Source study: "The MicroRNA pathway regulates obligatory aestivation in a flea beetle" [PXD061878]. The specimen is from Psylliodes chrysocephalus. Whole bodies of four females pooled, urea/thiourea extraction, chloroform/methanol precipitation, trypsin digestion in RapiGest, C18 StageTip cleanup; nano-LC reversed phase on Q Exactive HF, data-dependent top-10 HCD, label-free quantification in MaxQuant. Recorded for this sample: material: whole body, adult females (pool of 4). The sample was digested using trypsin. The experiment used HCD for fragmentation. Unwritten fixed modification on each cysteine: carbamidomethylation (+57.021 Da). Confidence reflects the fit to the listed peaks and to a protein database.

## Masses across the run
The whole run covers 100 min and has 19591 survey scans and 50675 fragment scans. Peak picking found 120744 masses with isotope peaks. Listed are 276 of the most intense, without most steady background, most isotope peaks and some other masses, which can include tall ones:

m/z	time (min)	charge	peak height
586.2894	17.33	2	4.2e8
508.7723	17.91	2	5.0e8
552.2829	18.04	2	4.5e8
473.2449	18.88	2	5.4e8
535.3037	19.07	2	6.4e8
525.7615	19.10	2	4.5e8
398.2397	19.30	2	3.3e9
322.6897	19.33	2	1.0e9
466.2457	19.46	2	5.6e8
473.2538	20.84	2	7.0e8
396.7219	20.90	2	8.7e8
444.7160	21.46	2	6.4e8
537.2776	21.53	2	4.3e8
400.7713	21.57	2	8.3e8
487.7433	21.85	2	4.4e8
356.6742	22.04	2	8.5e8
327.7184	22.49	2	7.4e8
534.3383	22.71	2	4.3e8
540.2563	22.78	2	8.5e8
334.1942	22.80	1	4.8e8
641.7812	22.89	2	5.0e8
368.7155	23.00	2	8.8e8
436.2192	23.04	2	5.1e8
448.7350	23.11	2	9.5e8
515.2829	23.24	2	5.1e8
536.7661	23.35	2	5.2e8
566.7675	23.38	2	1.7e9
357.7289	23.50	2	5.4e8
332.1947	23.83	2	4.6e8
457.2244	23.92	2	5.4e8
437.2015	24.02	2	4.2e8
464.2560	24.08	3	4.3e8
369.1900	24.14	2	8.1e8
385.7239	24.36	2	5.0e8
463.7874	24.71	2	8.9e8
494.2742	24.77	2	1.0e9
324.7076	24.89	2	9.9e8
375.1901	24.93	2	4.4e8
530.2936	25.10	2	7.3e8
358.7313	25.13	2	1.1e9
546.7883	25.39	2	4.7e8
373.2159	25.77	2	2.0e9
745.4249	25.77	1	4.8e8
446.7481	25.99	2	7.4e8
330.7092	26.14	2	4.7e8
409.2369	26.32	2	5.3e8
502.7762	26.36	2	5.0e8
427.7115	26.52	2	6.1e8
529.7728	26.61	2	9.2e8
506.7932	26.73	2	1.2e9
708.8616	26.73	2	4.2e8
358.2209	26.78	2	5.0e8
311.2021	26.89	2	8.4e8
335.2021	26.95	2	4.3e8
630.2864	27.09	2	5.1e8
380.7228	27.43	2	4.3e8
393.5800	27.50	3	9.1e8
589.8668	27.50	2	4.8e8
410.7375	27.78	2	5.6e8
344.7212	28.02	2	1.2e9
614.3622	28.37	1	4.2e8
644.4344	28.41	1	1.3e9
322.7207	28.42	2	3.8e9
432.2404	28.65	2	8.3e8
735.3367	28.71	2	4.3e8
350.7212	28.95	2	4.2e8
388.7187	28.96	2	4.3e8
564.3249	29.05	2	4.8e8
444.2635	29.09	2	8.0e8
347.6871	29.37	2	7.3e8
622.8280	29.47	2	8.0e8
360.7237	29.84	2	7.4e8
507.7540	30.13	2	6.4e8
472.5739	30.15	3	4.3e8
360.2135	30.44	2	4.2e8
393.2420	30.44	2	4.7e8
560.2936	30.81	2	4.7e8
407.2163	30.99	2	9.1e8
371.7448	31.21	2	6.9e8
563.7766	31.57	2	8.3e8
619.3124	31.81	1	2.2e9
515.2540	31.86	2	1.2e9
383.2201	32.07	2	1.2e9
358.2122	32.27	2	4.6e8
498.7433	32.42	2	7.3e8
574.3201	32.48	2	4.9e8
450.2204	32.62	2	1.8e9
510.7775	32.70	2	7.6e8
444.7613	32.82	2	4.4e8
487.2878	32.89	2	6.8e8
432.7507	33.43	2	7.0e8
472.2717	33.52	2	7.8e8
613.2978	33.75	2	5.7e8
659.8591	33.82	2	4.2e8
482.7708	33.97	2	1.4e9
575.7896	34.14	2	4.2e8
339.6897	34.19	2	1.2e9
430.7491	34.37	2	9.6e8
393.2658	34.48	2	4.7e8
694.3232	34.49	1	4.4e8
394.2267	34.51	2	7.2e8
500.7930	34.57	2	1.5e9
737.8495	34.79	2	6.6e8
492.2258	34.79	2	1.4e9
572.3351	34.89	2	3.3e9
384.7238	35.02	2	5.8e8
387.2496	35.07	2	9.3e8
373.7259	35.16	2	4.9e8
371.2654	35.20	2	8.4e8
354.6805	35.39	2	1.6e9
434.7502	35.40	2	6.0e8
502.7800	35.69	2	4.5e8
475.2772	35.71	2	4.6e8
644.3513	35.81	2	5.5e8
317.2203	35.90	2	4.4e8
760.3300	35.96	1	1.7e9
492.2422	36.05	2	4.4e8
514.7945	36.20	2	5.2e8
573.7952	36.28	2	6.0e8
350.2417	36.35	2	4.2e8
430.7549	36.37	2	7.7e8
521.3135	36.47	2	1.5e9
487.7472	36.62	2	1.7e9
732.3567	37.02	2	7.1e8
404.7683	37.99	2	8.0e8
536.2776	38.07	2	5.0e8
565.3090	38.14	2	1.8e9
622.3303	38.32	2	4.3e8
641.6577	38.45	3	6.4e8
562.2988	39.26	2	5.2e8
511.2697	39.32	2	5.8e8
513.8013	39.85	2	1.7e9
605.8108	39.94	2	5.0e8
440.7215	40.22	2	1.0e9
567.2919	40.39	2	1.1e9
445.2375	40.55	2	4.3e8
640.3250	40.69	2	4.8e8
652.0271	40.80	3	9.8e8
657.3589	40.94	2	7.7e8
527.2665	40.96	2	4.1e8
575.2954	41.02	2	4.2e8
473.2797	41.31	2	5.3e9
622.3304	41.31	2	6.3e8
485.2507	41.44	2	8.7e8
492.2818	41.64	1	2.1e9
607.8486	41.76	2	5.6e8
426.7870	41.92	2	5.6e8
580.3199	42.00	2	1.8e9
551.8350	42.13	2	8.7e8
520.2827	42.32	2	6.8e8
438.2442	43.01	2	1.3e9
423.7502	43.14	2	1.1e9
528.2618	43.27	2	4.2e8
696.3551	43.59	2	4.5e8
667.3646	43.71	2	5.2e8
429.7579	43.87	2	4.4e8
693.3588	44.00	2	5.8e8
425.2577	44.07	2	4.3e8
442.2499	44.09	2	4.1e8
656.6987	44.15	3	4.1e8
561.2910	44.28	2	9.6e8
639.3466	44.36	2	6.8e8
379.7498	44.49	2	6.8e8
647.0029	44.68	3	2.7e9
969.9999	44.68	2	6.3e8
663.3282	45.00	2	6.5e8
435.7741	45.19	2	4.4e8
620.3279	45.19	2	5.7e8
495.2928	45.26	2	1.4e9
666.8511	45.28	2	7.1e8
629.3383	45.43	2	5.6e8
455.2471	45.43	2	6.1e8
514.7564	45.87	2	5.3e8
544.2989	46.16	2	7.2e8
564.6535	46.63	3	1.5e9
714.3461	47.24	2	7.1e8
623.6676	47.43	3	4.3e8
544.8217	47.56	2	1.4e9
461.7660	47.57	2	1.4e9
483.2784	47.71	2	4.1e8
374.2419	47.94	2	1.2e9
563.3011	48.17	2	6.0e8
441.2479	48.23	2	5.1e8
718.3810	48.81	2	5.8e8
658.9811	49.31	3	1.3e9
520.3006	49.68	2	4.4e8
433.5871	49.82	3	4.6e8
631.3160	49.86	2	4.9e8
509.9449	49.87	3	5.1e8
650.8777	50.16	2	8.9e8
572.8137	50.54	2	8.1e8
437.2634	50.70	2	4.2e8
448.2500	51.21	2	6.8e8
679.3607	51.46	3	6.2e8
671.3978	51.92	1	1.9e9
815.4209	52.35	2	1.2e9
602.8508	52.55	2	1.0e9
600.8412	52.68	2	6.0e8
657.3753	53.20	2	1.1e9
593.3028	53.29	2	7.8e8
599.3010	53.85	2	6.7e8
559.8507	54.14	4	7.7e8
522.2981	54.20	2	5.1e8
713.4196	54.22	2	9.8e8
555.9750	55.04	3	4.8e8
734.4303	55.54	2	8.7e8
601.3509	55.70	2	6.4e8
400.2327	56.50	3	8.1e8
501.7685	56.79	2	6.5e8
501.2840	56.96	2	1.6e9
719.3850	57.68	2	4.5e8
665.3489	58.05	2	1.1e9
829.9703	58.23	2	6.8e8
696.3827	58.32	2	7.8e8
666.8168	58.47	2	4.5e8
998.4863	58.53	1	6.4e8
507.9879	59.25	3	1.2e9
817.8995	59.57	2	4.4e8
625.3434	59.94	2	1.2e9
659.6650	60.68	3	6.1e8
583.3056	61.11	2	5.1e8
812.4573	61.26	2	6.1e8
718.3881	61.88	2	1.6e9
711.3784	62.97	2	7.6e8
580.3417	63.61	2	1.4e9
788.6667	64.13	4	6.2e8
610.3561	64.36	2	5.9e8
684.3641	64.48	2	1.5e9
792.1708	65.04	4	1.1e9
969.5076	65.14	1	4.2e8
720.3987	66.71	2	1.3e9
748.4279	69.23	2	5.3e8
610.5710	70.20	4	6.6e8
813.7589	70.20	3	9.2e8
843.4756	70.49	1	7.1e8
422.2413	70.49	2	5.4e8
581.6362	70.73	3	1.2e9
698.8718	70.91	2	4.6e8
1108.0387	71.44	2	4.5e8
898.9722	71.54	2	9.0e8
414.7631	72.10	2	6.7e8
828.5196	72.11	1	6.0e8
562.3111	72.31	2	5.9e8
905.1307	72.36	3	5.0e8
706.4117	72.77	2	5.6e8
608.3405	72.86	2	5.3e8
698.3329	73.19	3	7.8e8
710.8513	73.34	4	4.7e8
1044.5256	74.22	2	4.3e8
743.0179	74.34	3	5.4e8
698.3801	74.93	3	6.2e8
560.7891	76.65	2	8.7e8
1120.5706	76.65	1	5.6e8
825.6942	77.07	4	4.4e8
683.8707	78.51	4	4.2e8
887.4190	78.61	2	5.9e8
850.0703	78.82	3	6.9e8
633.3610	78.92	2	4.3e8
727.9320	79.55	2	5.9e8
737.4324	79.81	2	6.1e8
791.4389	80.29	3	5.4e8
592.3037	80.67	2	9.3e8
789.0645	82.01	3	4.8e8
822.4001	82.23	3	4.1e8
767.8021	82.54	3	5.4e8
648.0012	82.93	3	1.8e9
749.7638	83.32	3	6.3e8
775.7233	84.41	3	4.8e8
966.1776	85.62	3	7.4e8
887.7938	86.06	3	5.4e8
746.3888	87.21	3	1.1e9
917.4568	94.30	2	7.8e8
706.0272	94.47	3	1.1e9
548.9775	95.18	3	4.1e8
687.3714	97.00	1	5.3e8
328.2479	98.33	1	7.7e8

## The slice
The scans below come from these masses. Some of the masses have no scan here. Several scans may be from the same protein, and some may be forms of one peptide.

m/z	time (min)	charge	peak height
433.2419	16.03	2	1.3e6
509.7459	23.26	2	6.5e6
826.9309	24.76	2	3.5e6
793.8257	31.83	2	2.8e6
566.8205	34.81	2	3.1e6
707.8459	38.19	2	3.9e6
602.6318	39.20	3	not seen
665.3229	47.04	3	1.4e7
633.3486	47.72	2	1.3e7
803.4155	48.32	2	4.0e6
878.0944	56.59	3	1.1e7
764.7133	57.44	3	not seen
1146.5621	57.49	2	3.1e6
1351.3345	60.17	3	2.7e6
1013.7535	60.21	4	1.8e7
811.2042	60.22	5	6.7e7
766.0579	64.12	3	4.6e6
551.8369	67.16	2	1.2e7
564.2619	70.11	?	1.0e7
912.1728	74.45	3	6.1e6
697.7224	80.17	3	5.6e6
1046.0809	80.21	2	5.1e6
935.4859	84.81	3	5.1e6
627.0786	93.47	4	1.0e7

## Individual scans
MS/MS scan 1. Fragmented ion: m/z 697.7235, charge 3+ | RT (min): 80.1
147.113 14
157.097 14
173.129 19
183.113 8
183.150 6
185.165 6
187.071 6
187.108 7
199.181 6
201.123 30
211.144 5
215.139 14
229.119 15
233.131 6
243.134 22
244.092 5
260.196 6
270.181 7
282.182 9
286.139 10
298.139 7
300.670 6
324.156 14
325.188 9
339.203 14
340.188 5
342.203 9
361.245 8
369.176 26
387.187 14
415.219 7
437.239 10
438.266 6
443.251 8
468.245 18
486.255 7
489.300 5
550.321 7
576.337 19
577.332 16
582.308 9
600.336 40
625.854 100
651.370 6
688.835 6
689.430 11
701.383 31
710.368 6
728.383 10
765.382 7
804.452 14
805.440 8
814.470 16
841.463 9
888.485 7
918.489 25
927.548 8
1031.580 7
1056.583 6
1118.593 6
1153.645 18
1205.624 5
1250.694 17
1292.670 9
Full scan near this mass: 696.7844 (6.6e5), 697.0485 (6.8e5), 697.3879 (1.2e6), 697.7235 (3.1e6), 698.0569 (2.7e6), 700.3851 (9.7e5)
Proposed peptide: ADVTVIELPPEIITPLQDK (confidence 99%)
From: Titin (PSYICH_LOCUS13790, A0A9P0D7V0)
Peak labels:
y1: 147.113
y5: 600.336
y5^2+: 300.670
y6: 701.383
y7: 814.470
y8: 927.548
y9: 1056.583
y10: 1153.645
y10^2+: 577.332
y11: 1250.694
y11^2+: 625.854
b2: 187.071
b3: 286.139
b4: 387.187
b5: 486.255
b7: 728.383
b8: 841.463
b4-H2O: 369.176
b5-H2O: 468.245
b7-H2O: 710.368
internal VT-CO: 173.129
internal VT-H2O: 183.113
internal LP-CO: 183.150
internal VT: 201.123
internal LP: 211.144
internal IT: 215.139
internal IE: 243.134
internal QD: 244.092
internal PPE: 324.156
internal PLQ: 339.203
internal ELP: 340.188
internal VIE: 342.203
internal DVTV: 415.219
internal ELPP: 437.239
internal TVIE: 443.251
internal PPEII: 550.321
internal PPEIIT: 651.370

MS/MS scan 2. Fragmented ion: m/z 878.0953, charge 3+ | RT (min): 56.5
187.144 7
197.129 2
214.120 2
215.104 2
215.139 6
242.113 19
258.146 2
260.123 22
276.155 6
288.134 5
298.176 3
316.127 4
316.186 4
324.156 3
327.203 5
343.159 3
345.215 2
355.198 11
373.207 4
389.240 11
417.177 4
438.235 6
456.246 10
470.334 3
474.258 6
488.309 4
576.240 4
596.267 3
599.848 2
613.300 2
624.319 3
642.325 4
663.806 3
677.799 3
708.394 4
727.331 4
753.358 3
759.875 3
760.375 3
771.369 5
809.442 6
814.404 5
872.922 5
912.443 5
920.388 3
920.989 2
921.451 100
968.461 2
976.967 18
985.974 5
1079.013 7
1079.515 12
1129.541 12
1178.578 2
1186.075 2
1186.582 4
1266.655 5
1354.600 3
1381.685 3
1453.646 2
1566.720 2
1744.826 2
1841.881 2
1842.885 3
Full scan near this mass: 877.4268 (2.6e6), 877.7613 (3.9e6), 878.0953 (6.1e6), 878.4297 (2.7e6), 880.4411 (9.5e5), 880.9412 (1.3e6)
Proposed peptide: SATLTWEPPEHDGGTEITGYVLEK picked at isotope +2 (confidence 99%)
From: Titin (PSYICH_LOCUS13790, A0A9P0D7V0)
Peak labels:
y2: 276.155
y3: 389.240
y4: 488.309
y6: 708.394
y7: 809.442
y12: 1266.655
y13: 1381.685
y14^2+: 759.875
y16: 1744.826
y16^2+: 872.922
y17: 1841.881
y17^2+: 921.451
y18^2+: 985.974
y19^2+: 1079.013
y20^2+: 1129.541
y21^2+: 1186.075
b3: 260.123
b4: 373.207
b5: 474.258
y2-H2O: 258.146
y17-H2O^2+: 912.443
y18-H2O^2+: 976.967
b3-H2O: 242.113
b4-H2O: 355.198
b5-H2O: 456.246
b6-H2O: 642.325
b7-H2O: 771.369
a4: 345.215
internal TL-CO: 187.144
internal TL-H2O: 197.129
internal TL: 215.139
internal TW: 288.134
internal TLT-H2O: 298.176
internal WE: 316.127
internal TLT: 316.186
internal EPP: 324.156
internal TWE: 417.177
internal PPEHD: 576.240
y14^2+ isotope: 760.375
y19^2+ isotope: 1079.515
y21^2+ isotope: 1186.582
y17 isotope: 1842.885

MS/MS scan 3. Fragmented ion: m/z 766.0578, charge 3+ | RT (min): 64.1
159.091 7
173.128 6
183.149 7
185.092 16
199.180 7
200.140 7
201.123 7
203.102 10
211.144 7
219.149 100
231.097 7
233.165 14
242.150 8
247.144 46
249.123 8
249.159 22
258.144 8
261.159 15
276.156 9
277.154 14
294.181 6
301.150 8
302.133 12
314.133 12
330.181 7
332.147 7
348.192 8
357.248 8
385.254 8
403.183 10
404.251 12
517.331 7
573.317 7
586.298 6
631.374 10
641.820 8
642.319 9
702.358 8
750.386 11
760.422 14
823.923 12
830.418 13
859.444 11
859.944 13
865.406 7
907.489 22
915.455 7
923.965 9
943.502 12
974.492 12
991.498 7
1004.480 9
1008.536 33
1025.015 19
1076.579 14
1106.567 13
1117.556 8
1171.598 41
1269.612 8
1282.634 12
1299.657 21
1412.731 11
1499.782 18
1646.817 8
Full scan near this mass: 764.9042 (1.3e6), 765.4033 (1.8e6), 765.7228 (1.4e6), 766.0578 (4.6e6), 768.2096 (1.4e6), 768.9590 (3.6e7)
Proposed peptide: VFTTEAFSLQYTFENLKEK picked at isotope +1 (confidence 99%)
From: Titin (PSYICH_LOCUS13790, A0A9P0D7V0)
Peak labels:
y2: 276.156
y3: 404.251
y4: 517.331
y5: 631.374
y6: 760.422
y7: 907.489
y8: 1008.536
y9: 1171.598
y9^2+: 586.298
y10: 1299.657
y11: 1412.731
y12: 1499.782
y12^2+: 750.386
y13: 1646.817
y13^2+: 823.923
y14^2+: 859.444
y15^2+: 923.965
y16^2+: 974.492
y17^2+: 1025.015
b2: 247.144
b3: 348.192
y2-H2O: 258.144
y8-NH3: 991.498
y10-NH3: 1282.634
y10-NH3^2+: 641.820
y15-NH3^2+: 915.455
b3-H2O: 330.181
b8-H2O: 865.406
b10-H2O: 1106.567
b11-H2O: 1269.612
a2: 219.149
internal SL-CO: 173.128
internal TT-H2O: 185.092
internal SL: 201.123
internal TT: 203.102
internal TE: 231.097
internal LQ: 242.150
internal FT: 249.123
internal TEA: 302.133
internal TTE-H2O: 314.133
internal TTE: 332.147
internal TTEA: 403.183
y10-NH3^2+ isotope: 642.319
y14^2+ isotope: 859.944

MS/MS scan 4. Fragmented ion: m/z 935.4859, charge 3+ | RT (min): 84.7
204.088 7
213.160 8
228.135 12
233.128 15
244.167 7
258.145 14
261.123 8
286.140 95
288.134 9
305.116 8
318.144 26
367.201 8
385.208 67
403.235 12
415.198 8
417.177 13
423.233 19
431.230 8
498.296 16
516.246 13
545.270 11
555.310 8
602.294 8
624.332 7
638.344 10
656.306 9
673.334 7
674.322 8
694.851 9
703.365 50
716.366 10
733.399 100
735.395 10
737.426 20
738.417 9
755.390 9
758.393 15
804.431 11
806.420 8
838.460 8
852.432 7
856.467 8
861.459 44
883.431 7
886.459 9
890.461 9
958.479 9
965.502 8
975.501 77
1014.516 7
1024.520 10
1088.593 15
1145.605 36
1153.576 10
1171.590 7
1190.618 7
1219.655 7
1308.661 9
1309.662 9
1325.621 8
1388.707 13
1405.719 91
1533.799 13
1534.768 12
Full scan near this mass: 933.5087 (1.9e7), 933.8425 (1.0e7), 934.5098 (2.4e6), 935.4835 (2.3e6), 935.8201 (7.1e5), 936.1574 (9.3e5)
Proposed peptide: DGIVIGTVTWEVQPYGINGAPNVFTR picked at isotope +1 (confidence 98%)
From: Peptidase S1 domain-containing protein (PSYICH_LOCUS1643, A0A9P0CAT5)
Peak labels:
y3: 423.233
y6: 733.399
y6^2+: 367.201
y7: 804.431
y8: 861.459
y8^2+: 431.230
y9: 975.501
y10: 1088.593
y11: 1145.605
y12: 1308.661
y13: 1405.719
y13^2+: 703.365
y14: 1533.799
y21^2+: 1153.576
b3: 286.140
b4: 385.208
b5: 498.296
b6: 555.310
b9: 856.467
b11: 1171.590
y6-NH3: 716.366
y9-NH3: 958.479
y13-NH3: 1388.707
y13-NH3^2+: 694.851
y14-H2O^2+: 758.393
y17-H2O^2+: 965.502
b7-H2O: 638.344
b8-H2O: 737.426
b9-H2O: 838.460
a3: 258.145
internal IV: 213.160
internal VQ: 228.135
internal PY-CO: 233.128
internal PY: 261.123
internal TW: 288.134
internal PYG: 318.144
internal WEV: 415.198
internal TWE: 417.177
internal VTWE: 516.246
internal PYGIN: 545.270
internal PYGING: 602.294
y12 isotope: 1309.662

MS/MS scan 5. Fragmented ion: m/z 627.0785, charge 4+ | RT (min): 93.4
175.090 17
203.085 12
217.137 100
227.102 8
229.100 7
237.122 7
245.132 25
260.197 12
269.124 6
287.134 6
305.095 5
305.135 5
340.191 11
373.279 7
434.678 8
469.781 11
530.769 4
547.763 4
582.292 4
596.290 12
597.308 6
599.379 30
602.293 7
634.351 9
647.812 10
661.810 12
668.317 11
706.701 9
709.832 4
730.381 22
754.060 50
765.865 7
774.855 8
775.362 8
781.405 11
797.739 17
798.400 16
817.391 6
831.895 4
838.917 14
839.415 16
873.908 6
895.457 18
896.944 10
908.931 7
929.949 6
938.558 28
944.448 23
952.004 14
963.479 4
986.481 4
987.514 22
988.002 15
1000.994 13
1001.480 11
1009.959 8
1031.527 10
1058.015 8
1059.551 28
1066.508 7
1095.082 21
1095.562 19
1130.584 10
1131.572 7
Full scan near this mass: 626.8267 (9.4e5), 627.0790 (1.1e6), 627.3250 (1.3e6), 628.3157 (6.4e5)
Proposed peptide: not identified

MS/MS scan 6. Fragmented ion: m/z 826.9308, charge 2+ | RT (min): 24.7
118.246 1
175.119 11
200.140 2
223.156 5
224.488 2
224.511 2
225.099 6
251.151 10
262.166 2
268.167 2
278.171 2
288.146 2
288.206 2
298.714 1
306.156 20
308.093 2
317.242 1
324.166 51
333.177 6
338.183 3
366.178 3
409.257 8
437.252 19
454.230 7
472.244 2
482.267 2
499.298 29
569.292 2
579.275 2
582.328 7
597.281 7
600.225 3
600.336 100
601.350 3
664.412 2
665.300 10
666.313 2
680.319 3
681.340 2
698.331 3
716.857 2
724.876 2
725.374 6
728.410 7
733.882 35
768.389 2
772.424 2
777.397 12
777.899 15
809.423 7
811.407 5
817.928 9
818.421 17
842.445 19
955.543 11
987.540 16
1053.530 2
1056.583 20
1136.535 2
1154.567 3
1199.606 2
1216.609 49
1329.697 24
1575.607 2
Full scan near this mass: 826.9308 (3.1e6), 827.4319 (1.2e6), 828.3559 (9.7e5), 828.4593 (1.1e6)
Proposed peptide: VSHLCTLNQTPNIR (confidence 99%)
From: Peptidase S1 domain-containing protein (PSYICH_LOCUS1643, A0A9P0CAT5)
Peak labels:
y1: 175.119
y2: 288.206
y4: 499.298
y6: 728.410
y7: 842.445
y8: 955.543
y9: 1056.583
y10: 1216.609
y11: 1329.697
y12^2+: 733.882
y13^2+: 777.397
b3: 324.166
b4: 437.252
b5: 597.281
b6: 698.331
b7: 811.407
b9: 1053.530
b10: 1154.567
y4-NH3: 482.267
y5-H2O: 582.328
y10-NH3: 1199.606
y12-H2O^2+: 724.876
y12-NH3^2+: 725.374
y13-H2O^2+: 768.389
b3-H2O: 306.156
b5-H2O: 579.275
b6-H2O: 680.319
b8-H2O^2+: 454.230
b10-H2O: 1136.535
a4: 409.257
prec-H2O^2+: 817.928
prec-NH3^2+: 818.421
internal HL-CO: 223.156
internal SH: 225.099
internal HL: 251.151
internal SHL: 338.183
y13^2+ isotope: 777.899

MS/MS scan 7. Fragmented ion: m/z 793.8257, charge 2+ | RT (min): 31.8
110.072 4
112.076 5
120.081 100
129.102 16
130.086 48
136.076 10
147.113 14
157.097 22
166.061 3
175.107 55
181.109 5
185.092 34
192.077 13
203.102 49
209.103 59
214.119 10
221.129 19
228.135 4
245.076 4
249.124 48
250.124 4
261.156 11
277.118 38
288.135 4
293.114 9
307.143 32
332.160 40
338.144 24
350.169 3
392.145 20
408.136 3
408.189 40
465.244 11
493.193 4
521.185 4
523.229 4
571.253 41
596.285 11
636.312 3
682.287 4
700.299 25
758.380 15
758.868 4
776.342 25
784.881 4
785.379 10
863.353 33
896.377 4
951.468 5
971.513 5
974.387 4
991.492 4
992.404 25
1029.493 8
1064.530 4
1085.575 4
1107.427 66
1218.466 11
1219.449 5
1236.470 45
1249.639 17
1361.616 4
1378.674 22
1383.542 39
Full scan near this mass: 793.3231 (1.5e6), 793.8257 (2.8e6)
Proposed peptide: TTFEDEYEYTCK picked at isotope +1 (confidence 99%)
From: Titin (PSYICH_LOCUS13790, A0A9P0D7V0)
Peak labels:
y1: 147.113
y2: 307.143
y3: 408.189
y4: 571.253
y5: 700.299
y6: 863.353
y7: 992.404
y8: 1107.427
y9: 1236.470
y10: 1383.542
b2: 203.102
b3: 350.169
y1-H2O: 129.102
y1-NH3: 130.086
y5-H2O: 682.287
y7-H2O: 974.387
y9-H2O: 1218.466
y9-NH3: 1219.449
b2-H2O: 185.092
b3-H2O: 332.160
a2: 175.107
internal TF-CO: 221.129
internal ED: 245.076
internal TF: 249.124
internal FE: 277.118
internal EY: 293.114
internal FED: 392.145
internal DEY: 408.136
internal TFED: 493.193
internal FEDE: 521.185
Imm-F: 120.081
Imm-Y: 136.076

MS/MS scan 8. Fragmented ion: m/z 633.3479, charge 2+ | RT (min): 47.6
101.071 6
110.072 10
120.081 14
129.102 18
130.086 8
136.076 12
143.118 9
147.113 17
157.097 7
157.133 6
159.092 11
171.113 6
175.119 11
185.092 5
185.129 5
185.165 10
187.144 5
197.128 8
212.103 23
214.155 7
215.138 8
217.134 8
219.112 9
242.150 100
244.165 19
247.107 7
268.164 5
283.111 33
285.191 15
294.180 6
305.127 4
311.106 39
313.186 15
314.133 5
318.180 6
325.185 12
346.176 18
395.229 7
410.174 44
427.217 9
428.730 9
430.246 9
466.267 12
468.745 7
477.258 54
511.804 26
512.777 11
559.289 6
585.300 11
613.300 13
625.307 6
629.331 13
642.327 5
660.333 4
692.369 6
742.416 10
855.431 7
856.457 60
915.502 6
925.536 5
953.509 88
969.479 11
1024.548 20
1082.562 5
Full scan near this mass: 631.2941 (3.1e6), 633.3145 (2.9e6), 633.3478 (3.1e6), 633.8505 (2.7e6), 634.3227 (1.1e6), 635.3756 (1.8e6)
Proposed peptide: AGIAPNLYATFK (confidence 99%)
From: ethanolamine kinase (PSYICH_LOCUS14559, A0A9P0DC70)
Peak labels:
y1: 147.113
y2: 294.180
y3: 395.229
y4: 466.267
y5: 629.331
y6: 742.416
y7: 856.457
y7^2+: 428.730
y8: 953.509
y8^2+: 477.258
y9: 1024.548
y9^2+: 512.777
b3: 242.150
b4: 313.186
y1-H2O: 129.102
y1-NH3: 130.086
y8-NH3^2+: 468.745
a2: 101.071
a3: 214.155
a4: 285.191
internal GI-CO: 143.118
internal IA-CO: 157.133
internal GI: 171.113
internal IA: 185.129
internal PN: 212.103
internal PNL: 325.185
internal PNLYA: 559.289
internal PNLYAT: 660.333
Imm-F: 120.081
Imm-Y: 136.076
Probably co-isolated: SPLNYEIGAFR (2+, m/z 633.83): y1 175.119, b2 185.092, y6 692.369, y7 855.431, y8 969.479, y9 1082.562

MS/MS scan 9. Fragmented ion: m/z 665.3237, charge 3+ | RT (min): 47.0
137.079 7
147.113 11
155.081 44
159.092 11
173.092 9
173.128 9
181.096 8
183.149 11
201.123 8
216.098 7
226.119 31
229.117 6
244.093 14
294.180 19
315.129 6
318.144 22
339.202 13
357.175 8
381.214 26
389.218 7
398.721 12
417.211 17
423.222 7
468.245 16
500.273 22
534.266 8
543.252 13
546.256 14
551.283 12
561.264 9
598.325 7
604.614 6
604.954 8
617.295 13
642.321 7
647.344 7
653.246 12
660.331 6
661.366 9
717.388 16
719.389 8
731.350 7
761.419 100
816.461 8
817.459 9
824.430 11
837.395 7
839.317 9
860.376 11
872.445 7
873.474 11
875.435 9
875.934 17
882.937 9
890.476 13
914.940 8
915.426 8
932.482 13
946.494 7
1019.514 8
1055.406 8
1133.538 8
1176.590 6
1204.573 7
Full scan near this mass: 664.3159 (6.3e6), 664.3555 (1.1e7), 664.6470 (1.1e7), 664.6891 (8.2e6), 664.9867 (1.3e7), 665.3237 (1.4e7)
Proposed peptide: not identified

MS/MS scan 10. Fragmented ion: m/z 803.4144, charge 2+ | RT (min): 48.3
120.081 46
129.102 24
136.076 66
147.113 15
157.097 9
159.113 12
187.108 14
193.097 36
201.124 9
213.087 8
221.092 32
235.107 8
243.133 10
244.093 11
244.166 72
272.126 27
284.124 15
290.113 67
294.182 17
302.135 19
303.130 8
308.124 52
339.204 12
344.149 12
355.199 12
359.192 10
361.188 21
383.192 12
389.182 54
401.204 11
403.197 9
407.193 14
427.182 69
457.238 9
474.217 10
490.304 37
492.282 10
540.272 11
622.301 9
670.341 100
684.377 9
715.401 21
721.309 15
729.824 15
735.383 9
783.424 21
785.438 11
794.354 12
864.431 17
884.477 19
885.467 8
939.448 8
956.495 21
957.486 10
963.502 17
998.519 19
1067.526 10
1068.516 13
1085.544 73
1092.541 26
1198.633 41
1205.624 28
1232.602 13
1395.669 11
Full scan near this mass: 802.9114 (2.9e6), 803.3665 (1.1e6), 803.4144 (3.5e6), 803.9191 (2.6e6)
Proposed peptide: ETAVLEVEITSDTAK (confidence 90%)
From: Titin (PSYICH_LOCUS13790, A0A9P0D7V0)
Peak labels:
y1: 147.113
y6: 622.301
y7: 735.383
y8: 864.431
y9: 963.502
y10: 1092.541
y11: 1205.624
b3: 302.135
b4: 401.204
y1-H2O: 129.102
y2-NH3: 201.124
y7-H2O^2+: 359.192
b2-H2O: 213.087
b3-H2O: 284.124
b4-H2O: 383.192
Probably co-isolated: GYSVLSNTLPVDDPK (2+, m/z 802.91): b2 221.092, y2 244.166, b3 308.124, b4 407.193, y4 474.217, y6 670.341, y7 783.424, y8 884.477, y9 998.519, y10 1085.544, y11 1198.633

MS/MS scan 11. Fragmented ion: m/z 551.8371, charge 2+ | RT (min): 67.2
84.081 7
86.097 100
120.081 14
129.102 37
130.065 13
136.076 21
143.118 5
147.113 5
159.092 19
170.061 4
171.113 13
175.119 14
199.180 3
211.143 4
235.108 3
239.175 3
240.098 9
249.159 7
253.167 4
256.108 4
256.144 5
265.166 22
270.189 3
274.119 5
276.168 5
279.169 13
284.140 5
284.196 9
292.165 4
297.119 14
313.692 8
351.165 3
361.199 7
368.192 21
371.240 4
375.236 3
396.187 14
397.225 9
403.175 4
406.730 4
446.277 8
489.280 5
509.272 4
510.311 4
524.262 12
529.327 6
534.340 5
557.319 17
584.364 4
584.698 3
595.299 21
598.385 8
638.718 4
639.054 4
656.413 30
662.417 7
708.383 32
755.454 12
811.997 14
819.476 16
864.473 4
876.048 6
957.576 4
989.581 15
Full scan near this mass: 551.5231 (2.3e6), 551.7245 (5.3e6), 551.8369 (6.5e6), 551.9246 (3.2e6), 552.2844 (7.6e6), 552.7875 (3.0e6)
Proposed peptide: IGIYPLWLK (confidence 99%)
From: Large ribosomal subunit protein uL3m (PSYICH_LOCUS9645, A0A9P0D3H6)
Peak labels:
y1: 147.113
y3: 446.277
y5: 656.413
y6: 819.476
y8: 989.581
b2: 171.113
b3: 284.196
y1-H2O: 129.102
a2: 143.118
internal PLW: 397.225
internal PLWL: 510.311
Imm-K-NH3: 84.081
Imm-L/I: 86.097
Imm-Y: 136.076
Imm-W: 159.092

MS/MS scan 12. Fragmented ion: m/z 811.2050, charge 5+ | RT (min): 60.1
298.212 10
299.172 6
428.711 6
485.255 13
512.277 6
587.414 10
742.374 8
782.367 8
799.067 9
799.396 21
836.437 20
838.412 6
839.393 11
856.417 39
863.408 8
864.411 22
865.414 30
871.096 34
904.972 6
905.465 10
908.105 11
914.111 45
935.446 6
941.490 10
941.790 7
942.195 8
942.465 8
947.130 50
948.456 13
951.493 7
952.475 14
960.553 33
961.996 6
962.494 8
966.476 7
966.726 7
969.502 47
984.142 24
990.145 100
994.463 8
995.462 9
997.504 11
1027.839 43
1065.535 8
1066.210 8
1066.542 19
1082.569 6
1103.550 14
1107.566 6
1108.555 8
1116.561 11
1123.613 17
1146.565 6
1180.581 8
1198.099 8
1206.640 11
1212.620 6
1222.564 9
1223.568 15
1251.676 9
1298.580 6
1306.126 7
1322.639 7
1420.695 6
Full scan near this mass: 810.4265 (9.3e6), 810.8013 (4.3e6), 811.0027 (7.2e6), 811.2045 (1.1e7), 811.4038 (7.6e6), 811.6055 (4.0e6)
Proposed peptide: VAVGANTENLIEVESEYTHANHPRPDGFGENDLTLLK picked at isotope +2 (confidence 90%)
From: Peptidase S1 domain-containing protein (PSYICH_LOCUS1643, A0A9P0CAT5)
Peak labels:
y5: 587.414
y11: 1206.640
y15^2+: 836.437
y16^2+: 904.972
y17^2+: 961.996
y18^2+: 997.504
y20^2+: 1116.561
y21^2+: 1198.099
y21^3+: 799.067
y23^2+: 1306.126
y23^3+: 871.096
y24^3+: 914.111
y25^3+: 947.130
y26^3+: 990.145
y27^3+: 1027.839
y28^3+: 1065.535
y29^3+: 1103.550
y30^3+: 1146.565
b8: 742.374
b9: 856.417
b10: 969.502
y20-H2O^2+: 1107.566
b9-H2O: 838.412
b9-NH3: 839.393
b10-H2O: 951.493
b10-NH3: 952.475
internal AVGA: 299.172
y21^3+ isotope: 799.396
y17^2+ isotope: 962.494

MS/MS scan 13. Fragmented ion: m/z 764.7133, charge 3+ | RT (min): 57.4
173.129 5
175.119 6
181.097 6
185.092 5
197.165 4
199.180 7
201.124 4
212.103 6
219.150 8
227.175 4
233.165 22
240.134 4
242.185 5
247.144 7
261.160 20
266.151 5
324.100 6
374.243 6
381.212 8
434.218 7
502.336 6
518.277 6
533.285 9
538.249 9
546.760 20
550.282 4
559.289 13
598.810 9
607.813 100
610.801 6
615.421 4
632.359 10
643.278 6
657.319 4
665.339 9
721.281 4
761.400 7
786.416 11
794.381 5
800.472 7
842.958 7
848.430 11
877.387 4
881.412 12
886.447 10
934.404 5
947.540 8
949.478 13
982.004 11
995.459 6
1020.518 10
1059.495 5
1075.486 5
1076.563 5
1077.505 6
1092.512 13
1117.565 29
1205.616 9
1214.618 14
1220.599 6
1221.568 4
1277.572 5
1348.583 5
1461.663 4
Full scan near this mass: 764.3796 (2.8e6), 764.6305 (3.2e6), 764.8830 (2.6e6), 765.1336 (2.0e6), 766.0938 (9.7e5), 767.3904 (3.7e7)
Proposed peptide: VFAENCVGLSPPATSEVVQMR picked at isotope +1 (confidence 99%)
From: Titin (PSYICH_LOCUS13790, A0A9P0D7V0)
Peak labels:
y1: 175.119
y3: 434.218
y4: 533.285
y5: 632.359
y6: 761.400
y7: 848.430
y8: 949.478
y9: 1020.518
y10: 1117.565
y10^2+: 559.289
y11: 1214.618
y11^2+: 607.813
b2: 247.144
b8: 877.387
b10: 1077.505
y10-H2O^2+: 550.282
y11-H2O^2+: 598.810
b10-H2O: 1059.495
a2: 219.150
internal LS-CO: 173.129
internal SP: 185.092
internal LS: 201.124
internal PPA: 266.151

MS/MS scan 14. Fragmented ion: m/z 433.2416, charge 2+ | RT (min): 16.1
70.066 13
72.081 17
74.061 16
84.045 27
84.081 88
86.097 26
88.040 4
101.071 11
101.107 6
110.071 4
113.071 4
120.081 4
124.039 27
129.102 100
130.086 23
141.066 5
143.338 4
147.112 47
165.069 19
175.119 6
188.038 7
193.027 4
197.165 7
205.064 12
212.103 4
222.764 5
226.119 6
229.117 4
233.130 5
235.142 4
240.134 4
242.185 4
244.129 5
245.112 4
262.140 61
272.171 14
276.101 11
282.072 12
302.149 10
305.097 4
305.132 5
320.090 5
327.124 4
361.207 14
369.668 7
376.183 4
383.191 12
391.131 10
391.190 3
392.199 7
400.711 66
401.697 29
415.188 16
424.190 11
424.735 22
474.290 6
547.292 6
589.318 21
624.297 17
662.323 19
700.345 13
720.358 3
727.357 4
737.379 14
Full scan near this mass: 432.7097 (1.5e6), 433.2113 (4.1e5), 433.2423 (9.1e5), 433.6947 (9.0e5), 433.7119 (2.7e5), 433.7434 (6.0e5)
Proposed peptide: KLTFNDK (confidence 90%); alternatively KLAQYDK (confidence 5%)
From: Peptidase S1 domain-containing protein (PSYICH_LOCUS1643, A0A9P0CAT5)
Peak labels for the first candidate:
y1: 147.112
y2: 262.140
y3: 376.183
y5: 624.297
y6: 737.379
b2: 242.185
y1-H2O: 129.102
y1-NH3: 130.086
y2-H2O: 244.129
y2-NH3: 245.112
y6-NH3: 720.358
a1: 101.107
Imm-T: 74.061
Imm-K-NH3: 84.081
Imm-L/I: 86.097
Imm-D: 88.040
Imm-F: 120.081

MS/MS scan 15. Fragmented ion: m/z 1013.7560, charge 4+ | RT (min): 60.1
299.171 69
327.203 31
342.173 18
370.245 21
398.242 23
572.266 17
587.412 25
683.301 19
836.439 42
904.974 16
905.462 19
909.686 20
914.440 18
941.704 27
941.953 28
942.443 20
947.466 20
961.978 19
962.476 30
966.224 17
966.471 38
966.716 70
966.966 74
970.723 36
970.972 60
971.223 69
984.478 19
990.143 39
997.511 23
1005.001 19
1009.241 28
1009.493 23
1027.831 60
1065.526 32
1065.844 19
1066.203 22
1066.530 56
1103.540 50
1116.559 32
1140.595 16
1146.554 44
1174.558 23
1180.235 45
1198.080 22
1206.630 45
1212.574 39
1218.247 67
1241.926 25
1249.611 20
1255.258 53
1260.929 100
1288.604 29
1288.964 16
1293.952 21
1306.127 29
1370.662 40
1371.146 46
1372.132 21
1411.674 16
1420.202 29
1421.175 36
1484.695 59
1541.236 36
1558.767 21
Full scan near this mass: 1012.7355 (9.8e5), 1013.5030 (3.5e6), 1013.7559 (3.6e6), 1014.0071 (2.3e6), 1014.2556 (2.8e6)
Proposed peptide: VAVGANTENLIEVESEYTHANHPRPDGFGENDLTLLK picked at isotope +2 (confidence 95%)
From: Peptidase S1 domain-containing protein (PSYICH_LOCUS1643, A0A9P0CAT5)
Peak labels:
y5: 587.412
y11: 1206.630
y15^2+: 836.439
y16^2+: 904.974
y17^2+: 961.978
y18^2+: 997.511
y20^2+: 1116.559
y21^2+: 1198.080
y23^2+: 1306.127
y24^2+: 1370.662
y25^2+: 1420.202
y26^2+: 1484.695
y26^3+: 990.143
y27^2+: 1541.236
y27^3+: 1027.831
y28^3+: 1065.526
y29^3+: 1103.540
y30^3+: 1146.554
y31^3+: 1180.235
y32^3+: 1218.247
y33^3+: 1241.926
y34^3+: 1260.929
y35^3+: 1293.952
y35^4+: 970.723
b4: 327.203
b5: 398.242
y25-NH3^2+: 1411.674
a5: 370.245
internal AVGA: 299.171
internal VGAN: 342.173
y17^2+ isotope: 962.476
y35^4+ isotope: 970.972
y35^4+ 2nd isotope: 971.223

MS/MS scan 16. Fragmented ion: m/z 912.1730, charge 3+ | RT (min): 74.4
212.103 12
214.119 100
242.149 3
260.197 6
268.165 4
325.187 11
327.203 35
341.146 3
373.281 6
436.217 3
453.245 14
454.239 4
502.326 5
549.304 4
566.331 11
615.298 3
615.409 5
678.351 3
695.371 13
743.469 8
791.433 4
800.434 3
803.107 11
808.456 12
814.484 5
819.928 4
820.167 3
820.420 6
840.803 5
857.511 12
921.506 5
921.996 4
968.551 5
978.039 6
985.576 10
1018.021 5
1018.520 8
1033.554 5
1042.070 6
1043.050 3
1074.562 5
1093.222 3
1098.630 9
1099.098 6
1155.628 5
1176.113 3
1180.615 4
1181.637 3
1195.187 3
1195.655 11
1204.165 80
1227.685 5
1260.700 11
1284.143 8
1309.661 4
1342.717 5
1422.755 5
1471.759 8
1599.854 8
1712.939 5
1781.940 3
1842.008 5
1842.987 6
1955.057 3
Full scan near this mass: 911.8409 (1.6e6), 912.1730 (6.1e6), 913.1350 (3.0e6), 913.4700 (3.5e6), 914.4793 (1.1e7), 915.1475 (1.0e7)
Proposed peptide: NVIPNLQIEIKEDEIQNGALEILK picked at isotope +1 (confidence 99%)
From: ethanolamine kinase (PSYICH_LOCUS14559, A0A9P0DC70)
Peak labels:
y2: 260.197
y3: 373.281
y4: 502.326
y5: 615.409
y7: 743.469
y8: 857.511
y9: 985.576
y11: 1227.685
y12: 1342.717
y13: 1471.759
y14: 1599.854
y14^2+: 800.434
y15: 1712.939
y16: 1842.008
y16^2+: 921.506
y17: 1955.057
y17^2+: 978.039
y18^2+: 1042.070
y20^2+: 1155.628
y21^2+: 1204.165
y21^3+: 803.107
y22^2+: 1260.700
y22^3+: 840.803
b2: 214.119
b3: 327.203
y9-NH3: 968.551
y14-H2O^2+: 791.433
y18-NH3^2+: 1033.554
y21-NH3^2+: 1195.655
internal PN: 212.103
internal LQ: 242.149
internal IPN: 325.187
internal PNLQ: 453.245
internal PNLQI: 566.331
internal PNLQIE: 695.371

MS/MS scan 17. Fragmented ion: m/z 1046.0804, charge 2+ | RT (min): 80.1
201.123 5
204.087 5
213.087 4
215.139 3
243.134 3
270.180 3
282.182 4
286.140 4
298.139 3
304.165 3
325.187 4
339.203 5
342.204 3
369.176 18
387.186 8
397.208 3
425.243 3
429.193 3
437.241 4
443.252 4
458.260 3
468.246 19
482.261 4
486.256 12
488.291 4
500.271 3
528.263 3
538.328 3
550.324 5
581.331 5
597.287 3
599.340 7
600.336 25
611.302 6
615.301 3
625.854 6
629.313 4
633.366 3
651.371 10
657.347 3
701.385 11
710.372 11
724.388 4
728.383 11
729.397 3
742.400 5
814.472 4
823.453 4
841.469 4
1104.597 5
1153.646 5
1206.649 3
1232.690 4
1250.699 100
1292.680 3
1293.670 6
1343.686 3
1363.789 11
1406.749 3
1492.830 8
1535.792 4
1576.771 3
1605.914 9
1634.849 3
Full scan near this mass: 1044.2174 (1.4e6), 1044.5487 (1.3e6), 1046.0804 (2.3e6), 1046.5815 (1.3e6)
Same neutral mass as scan 1, at another charge and at about the same time. Shared peaks include scan 1's b7, b8, y5, y6, y7, y10, y11 and y11^2+.
Proposed peptide: ADVTVIELPPEIITPLQDK (confidence 99%)
From: Titin (PSYICH_LOCUS13790, A0A9P0D7V0)
Peak labels:
y5: 600.336
y6: 701.385
y7: 814.472
y10: 1153.646
y11: 1250.699
y11^2+: 625.854
y12: 1363.789
y13: 1492.830
y14: 1605.914
b3: 286.140
b4: 387.186
b5: 486.256
b6: 599.340
b7: 728.383
b8: 841.469
y11-H2O: 1232.690
b4-H2O: 369.176
b5-H2O: 468.246
b6-H2O: 581.331
b7-H2O: 710.372
b8-H2O: 823.453
a5: 458.260
internal VT: 201.123
internal IT: 215.139
internal IE: 243.134
internal PLQ: 339.203
internal VIE: 342.204
internal ELPP: 437.241
internal TVIE: 443.252
internal PPEII: 550.324
internal PPEIIT: 651.371

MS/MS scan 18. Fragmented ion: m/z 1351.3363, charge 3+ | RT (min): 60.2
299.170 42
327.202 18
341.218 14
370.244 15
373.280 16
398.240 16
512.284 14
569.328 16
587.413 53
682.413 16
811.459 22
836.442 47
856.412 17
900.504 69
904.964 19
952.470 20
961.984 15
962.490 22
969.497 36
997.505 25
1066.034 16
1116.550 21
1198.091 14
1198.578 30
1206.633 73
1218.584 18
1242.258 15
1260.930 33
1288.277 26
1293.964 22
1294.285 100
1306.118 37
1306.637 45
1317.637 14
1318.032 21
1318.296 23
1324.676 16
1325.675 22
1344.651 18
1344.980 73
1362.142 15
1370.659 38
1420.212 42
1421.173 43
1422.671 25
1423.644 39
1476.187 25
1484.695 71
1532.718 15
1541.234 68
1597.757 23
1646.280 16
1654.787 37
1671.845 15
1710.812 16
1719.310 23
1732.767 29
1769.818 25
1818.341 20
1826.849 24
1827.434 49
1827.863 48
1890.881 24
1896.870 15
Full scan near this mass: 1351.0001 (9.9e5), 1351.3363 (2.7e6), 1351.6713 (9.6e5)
Proposed peptide: VAVGANTENLIEVESEYTHANHPRPDGFGENDLTLLK picked at isotope +2 (confidence 99%)
From: Peptidase S1 domain-containing protein (PSYICH_LOCUS1643, A0A9P0CAT5)
Peak labels:
y3: 373.280
y5: 587.413
y11: 1206.633
y15: 1671.845
y15^2+: 836.442
y16^2+: 904.964
y17^2+: 961.984
y18^2+: 997.505
y19^2+: 1066.034
y20^2+: 1116.550
y21^2+: 1198.091
y23^2+: 1306.118
y24^2+: 1370.659
y25^2+: 1420.212
y26^2+: 1484.695
y27^2+: 1541.234
y29^2+: 1654.787
y30^2+: 1719.310
y32^2+: 1826.849
y34^2+: 1890.881
y34^3+: 1260.930
y35^3+: 1293.964
y36^3+: 1317.637
b4: 327.202
b5: 398.240
b6: 512.284
b9: 856.412
b10: 969.497
b26^2+: 1422.671
y24-NH3^2+: 1362.142
y26-NH3^2+: 1476.187
y27-NH3^2+: 1532.718
y29-NH3^2+: 1646.280
y30-NH3^2+: 1710.812
y32-NH3^2+: 1818.341
b10-NH3: 952.470
a5: 370.244
prec-H2O^3+: 1344.651
prec-NH3^3+: 1344.980
internal AVGA: 299.170
internal NLI: 341.218
y17^2+ isotope: 962.490

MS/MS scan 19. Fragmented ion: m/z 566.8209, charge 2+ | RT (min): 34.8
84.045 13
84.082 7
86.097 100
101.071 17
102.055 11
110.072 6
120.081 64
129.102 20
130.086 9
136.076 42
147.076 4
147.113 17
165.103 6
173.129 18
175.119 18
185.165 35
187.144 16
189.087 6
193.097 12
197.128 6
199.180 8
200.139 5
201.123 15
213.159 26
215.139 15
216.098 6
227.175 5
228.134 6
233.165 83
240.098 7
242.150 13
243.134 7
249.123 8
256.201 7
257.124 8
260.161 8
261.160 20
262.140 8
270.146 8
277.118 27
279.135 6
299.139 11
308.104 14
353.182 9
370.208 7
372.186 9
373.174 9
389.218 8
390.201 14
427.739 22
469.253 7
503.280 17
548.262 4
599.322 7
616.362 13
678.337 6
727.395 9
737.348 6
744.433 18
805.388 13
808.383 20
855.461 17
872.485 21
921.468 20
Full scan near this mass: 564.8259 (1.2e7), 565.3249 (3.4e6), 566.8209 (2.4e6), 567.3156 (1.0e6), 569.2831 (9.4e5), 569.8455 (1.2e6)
Proposed peptide: FIQQIIQDK (confidence 99%)
From: Large ribosomal subunit protein uL3m (PSYICH_LOCUS9645, A0A9P0D3H6)
Peak labels:
y1: 147.113
y2: 262.140
y3: 390.201
y4: 503.280
y5: 616.362
y6: 744.433
y7: 872.485
b2: 261.160
b3: 389.218
y1-H2O: 129.102
y1-NH3: 130.086
y3-H2O: 372.186
y3-NH3: 373.174
y6-NH3: 727.395
y7-NH3: 855.461
y7-H2O^2+: 427.739
a2: 233.165
internal II-CO: 199.180
internal II: 227.175
internal IQ: 242.150
internal QQ: 257.124
internal IQQ: 370.208
Imm-Q-NH3: 84.045
Imm-K-NH3: 84.082
Imm-L/I: 86.097
Imm-Q: 101.071
Imm-F: 120.081

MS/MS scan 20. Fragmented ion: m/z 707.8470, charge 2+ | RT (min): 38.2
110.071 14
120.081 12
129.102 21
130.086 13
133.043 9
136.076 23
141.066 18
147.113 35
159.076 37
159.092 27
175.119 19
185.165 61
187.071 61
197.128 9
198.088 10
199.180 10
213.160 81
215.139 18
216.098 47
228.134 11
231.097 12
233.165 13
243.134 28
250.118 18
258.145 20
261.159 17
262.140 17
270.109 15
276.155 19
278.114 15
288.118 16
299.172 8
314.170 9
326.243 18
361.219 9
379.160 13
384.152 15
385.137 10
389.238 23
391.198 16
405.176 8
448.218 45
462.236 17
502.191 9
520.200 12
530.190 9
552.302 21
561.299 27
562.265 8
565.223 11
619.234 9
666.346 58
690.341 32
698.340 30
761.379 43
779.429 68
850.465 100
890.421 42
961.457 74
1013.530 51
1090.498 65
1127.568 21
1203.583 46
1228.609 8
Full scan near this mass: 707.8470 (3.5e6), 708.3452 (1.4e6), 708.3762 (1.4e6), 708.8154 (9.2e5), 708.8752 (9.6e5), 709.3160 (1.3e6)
Proposed peptide: GETNYAINYLEK (confidence 99%)
From: Titin (PSYICH_LOCUS13790, A0A9P0D7V0)
Peak labels:
y1: 147.113
y2: 276.155
y3: 389.238
y4: 552.302
y5: 666.346
y6: 779.429
y7: 850.465
y8: 1013.530
y9: 1127.568
y10: 1228.609
b2: 187.071
b3: 288.118
b5: 565.223
y1-H2O: 129.102
y1-NH3: 130.086
y2-H2O: 258.145
b3-H2O: 270.109
b4-H2O: 384.152
b4-NH3: 385.137
b6-NH3: 619.234
a2: 159.076
internal AIN: 299.172
internal TNY: 379.160
internal INY: 391.198
internal NYAI: 462.236
Imm-Y: 136.076
Probably co-isolated: VLLEAEAEAESVR (2+, m/z 708.37): y1 175.119, b2 213.160, b3 326.243, y3 361.219, y5 561.299, y6 690.341, y7 761.379, y8 890.421, y9 961.457, y10 1090.498, y11 1203.583

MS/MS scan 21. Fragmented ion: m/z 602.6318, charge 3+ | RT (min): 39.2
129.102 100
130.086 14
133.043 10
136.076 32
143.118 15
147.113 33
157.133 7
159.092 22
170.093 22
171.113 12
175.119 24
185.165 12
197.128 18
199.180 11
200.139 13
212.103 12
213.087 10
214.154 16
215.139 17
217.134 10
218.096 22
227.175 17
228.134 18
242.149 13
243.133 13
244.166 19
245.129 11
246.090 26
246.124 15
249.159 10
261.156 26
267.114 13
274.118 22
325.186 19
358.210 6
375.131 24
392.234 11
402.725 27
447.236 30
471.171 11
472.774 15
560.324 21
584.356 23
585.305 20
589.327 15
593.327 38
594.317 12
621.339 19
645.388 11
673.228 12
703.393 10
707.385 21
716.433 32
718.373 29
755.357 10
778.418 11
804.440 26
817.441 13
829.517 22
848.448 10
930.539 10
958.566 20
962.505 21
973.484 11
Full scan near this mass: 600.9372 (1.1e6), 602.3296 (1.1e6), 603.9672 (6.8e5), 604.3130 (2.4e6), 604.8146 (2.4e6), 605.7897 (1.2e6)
Proposed peptide: IKPDEESDSPFIWNK picked at isotope +1 (confidence 90%)
From: ethanolamine kinase (PSYICH_LOCUS14559, A0A9P0DC70)
Peak labels:
y1: 147.113
y2: 261.156
y3: 447.236
y4: 560.324
y5: 707.385
y6: 804.440
y6^2+: 402.725
y1-H2O: 129.102
y1-NH3: 130.086
Imm-W: 159.092

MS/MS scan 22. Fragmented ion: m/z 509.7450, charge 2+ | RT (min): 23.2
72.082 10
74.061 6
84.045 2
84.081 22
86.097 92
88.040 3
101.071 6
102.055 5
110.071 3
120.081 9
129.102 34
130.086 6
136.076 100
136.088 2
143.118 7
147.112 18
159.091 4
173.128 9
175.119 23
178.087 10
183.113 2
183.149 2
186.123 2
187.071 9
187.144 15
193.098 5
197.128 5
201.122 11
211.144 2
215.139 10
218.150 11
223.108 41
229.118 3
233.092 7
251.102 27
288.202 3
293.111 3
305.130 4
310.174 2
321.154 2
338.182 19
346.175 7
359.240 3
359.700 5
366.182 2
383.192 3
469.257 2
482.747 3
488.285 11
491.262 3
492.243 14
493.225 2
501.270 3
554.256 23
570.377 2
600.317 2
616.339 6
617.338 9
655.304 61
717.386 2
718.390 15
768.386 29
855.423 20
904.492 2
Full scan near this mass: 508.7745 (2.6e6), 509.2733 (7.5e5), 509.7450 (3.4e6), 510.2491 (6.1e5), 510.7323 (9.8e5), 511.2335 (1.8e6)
Proposed peptide: YSITSEYR (confidence 99%)
From: Titin (PSYICH_LOCUS13790, A0A9P0D7V0)
Peak labels:
y1: 175.119
y2: 338.182
y4: 554.256
y5: 655.304
y6: 768.386
y7: 855.423
b2: 251.102
y2-NH3: 321.154
b2-H2O: 233.092
b3-H2O: 346.175
a2: 223.108
internal SI-CO: 173.128
internal SI-H2O: 183.113
internal IT-CO: 187.144
internal IT-H2O: 197.128
internal SI: 201.122
internal IT: 215.139
internal EY: 293.111
Imm-T: 74.061
Imm-E-H2O: 84.045
Imm-L/I: 86.097
Imm-E: 102.055
Imm-Y: 136.076
Probably co-isolated: EGLTQEALR (2+, m/z 508.77): b2 187.071, y2 288.202, y3 359.240, y4 488.285, y5 616.339, y6 717.386

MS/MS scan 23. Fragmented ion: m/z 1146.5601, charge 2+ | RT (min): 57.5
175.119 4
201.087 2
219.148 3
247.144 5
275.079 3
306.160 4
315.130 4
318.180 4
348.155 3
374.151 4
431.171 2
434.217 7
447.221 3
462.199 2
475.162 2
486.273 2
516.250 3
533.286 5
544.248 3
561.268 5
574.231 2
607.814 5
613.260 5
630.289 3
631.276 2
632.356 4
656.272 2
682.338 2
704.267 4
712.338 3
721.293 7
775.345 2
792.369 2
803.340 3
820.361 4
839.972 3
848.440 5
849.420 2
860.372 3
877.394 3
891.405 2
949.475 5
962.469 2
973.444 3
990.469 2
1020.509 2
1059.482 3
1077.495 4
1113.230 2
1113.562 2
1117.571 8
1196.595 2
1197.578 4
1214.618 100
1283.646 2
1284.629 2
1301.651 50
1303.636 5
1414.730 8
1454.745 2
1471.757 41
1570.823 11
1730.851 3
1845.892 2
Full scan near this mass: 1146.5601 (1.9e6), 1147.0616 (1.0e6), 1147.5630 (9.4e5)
Proposed peptide: VFAENCVGLSPPATSEVVQMR picked at isotope +1 (confidence 99%)
From: Titin (PSYICH_LOCUS13790, A0A9P0D7V0)
Peak labels:
y1: 175.119
y2: 306.160
y3: 434.217
y4: 533.286
y5: 632.356
y7: 848.440
y8: 949.475
y9: 1020.509
y10: 1117.571
y11: 1214.618
y11^2+: 607.814
y12: 1301.651
y13: 1414.730
y14: 1471.757
y15: 1570.823
y16: 1730.851
b2: 247.144
b3: 318.180
b4: 447.221
b5: 561.268
b6: 721.293
b7: 820.361
b8: 877.394
b9: 990.469
b10: 1077.495
y4-NH3: 516.250
y11-H2O: 1196.595
y11-NH3: 1197.578
y12-H2O: 1283.646
y12-NH3: 1284.629
y14-NH3: 1454.745
b5-NH3: 544.248
b6-NH3: 704.267
b7-NH3: 803.340
b8-NH3: 860.372
b9-NH3: 973.444
b10-H2O: 1059.482
a2: 219.148
a7: 792.369
a9: 962.469
internal AE: 201.087
internal NC: 275.079
internal AEN: 315.130
internal FAE: 348.155
internal NCV: 374.151
internal NCVG: 431.171
internal FAEN: 462.199
internal AENC: 475.162

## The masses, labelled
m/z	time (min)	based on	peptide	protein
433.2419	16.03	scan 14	KLTFNDK	Peptidase S1 domain-containing protein (A0A9P0CAT5)
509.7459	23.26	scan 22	YSITSEYR	Titin (A0A9P0D7V0)
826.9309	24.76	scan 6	VSHLCTLNQTPNIR	Peptidase S1 domain-containing protein (A0A9P0CAT5)
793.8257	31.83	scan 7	TTFEDEYEYTCK picked at isotope +1	Titin (A0A9P0D7V0)
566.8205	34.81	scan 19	FIQQIIQDK	Large ribosomal subunit protein uL3m (A0A9P0D3H6)
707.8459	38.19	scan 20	GETNYAINYLEK	Titin (A0A9P0D7V0)
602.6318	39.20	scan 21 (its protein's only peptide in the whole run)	IKPDEESDSPFIWNK picked at isotope +1	ethanolamine kinase (A0A9P0DC70) (rests on one peptide)
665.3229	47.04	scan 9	not assigned	-
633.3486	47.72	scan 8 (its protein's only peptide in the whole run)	AGIAPNLYATFK	ethanolamine kinase (A0A9P0DC70) (rests on one peptide)
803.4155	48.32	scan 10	ETAVLEVEITSDTAK	Titin (A0A9P0D7V0)
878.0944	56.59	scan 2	SATLTWEPPEHDGGTEITGYVLEK picked at isotope +2	Titin (A0A9P0D7V0)
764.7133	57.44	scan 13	VFAENCVGLSPPATSEVVQMR picked at isotope +1	Titin (A0A9P0D7V0)
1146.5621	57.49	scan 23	VFAENCVGLSPPATSEVVQMR picked at isotope +1	Titin (A0A9P0D7V0)
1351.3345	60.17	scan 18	VAVGANTENLIEVESEYTHANHPRPDGFGENDLTLLK picked at isotope +2	Peptidase S1 domain-containing protein (A0A9P0CAT5)
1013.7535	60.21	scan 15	VAVGANTENLIEVESEYTHANHPRPDGFGENDLTLLK picked at isotope +2	Peptidase S1 domain-containing protein (A0A9P0CAT5)
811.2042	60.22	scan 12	VAVGANTENLIEVESEYTHANHPRPDGFGENDLTLLK picked at isotope +2	Peptidase S1 domain-containing protein (A0A9P0CAT5)
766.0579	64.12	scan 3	VFTTEAFSLQYTFENLKEK picked at isotope +1	Titin (A0A9P0D7V0)
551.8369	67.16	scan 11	IGIYPLWLK	Large ribosomal subunit protein uL3m (A0A9P0D3H6)
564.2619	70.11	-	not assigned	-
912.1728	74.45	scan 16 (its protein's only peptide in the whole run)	NVIPNLQIEIKEDEIQNGALEILK picked at isotope +1	ethanolamine kinase (A0A9P0DC70) (rests on one peptide)
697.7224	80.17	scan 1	ADVTVIELPPEIITPLQDK	Titin (A0A9P0D7V0)
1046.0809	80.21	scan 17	ADVTVIELPPEIITPLQDK	Titin (A0A9P0D7V0)
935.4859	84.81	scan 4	DGIVIGTVTWEVQPYGINGAPNVFTR picked at isotope +1	Peptidase S1 domain-containing protein (A0A9P0CAT5)
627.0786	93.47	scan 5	not assigned	-

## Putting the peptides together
- Scans 1, 2, 3, 7, 10, 13, 17, 20, 22 and 23: 8 peptides of Titin (PSYICH_LOCUS13790, A0A9P0D7V0). These scans cover residues 3329-3343, 3395-3413, 3539-3546, 3555-3566, 3640-3651, 3701-3724, 3735-3753 and 3760-3780 of its 3948 residues.
- Scans 4, 6, 12, 14, 15 and 18: 4 peptides of Peptidase S1 domain-containing protein (PSYICH_LOCUS1643, A0A9P0CAT5). These scans cover residues 82-118, 122-128, 186-199 and 210-235 of its 251 residues.
- Scans 8, 16 and 21: 3 peptides of ethanolamine kinase (PSYICH_LOCUS14559, A0A9P0DC70). These scans cover residues 6-29, 95-106 and 143-157 of its 351 residues.
- Scans 11 and 19: 2 peptides of Large ribosomal subunit protein uL3m (PSYICH_LOCUS9645, A0A9P0D3H6). These scans cover residues 70-78 and 108-116 of its 365 residues.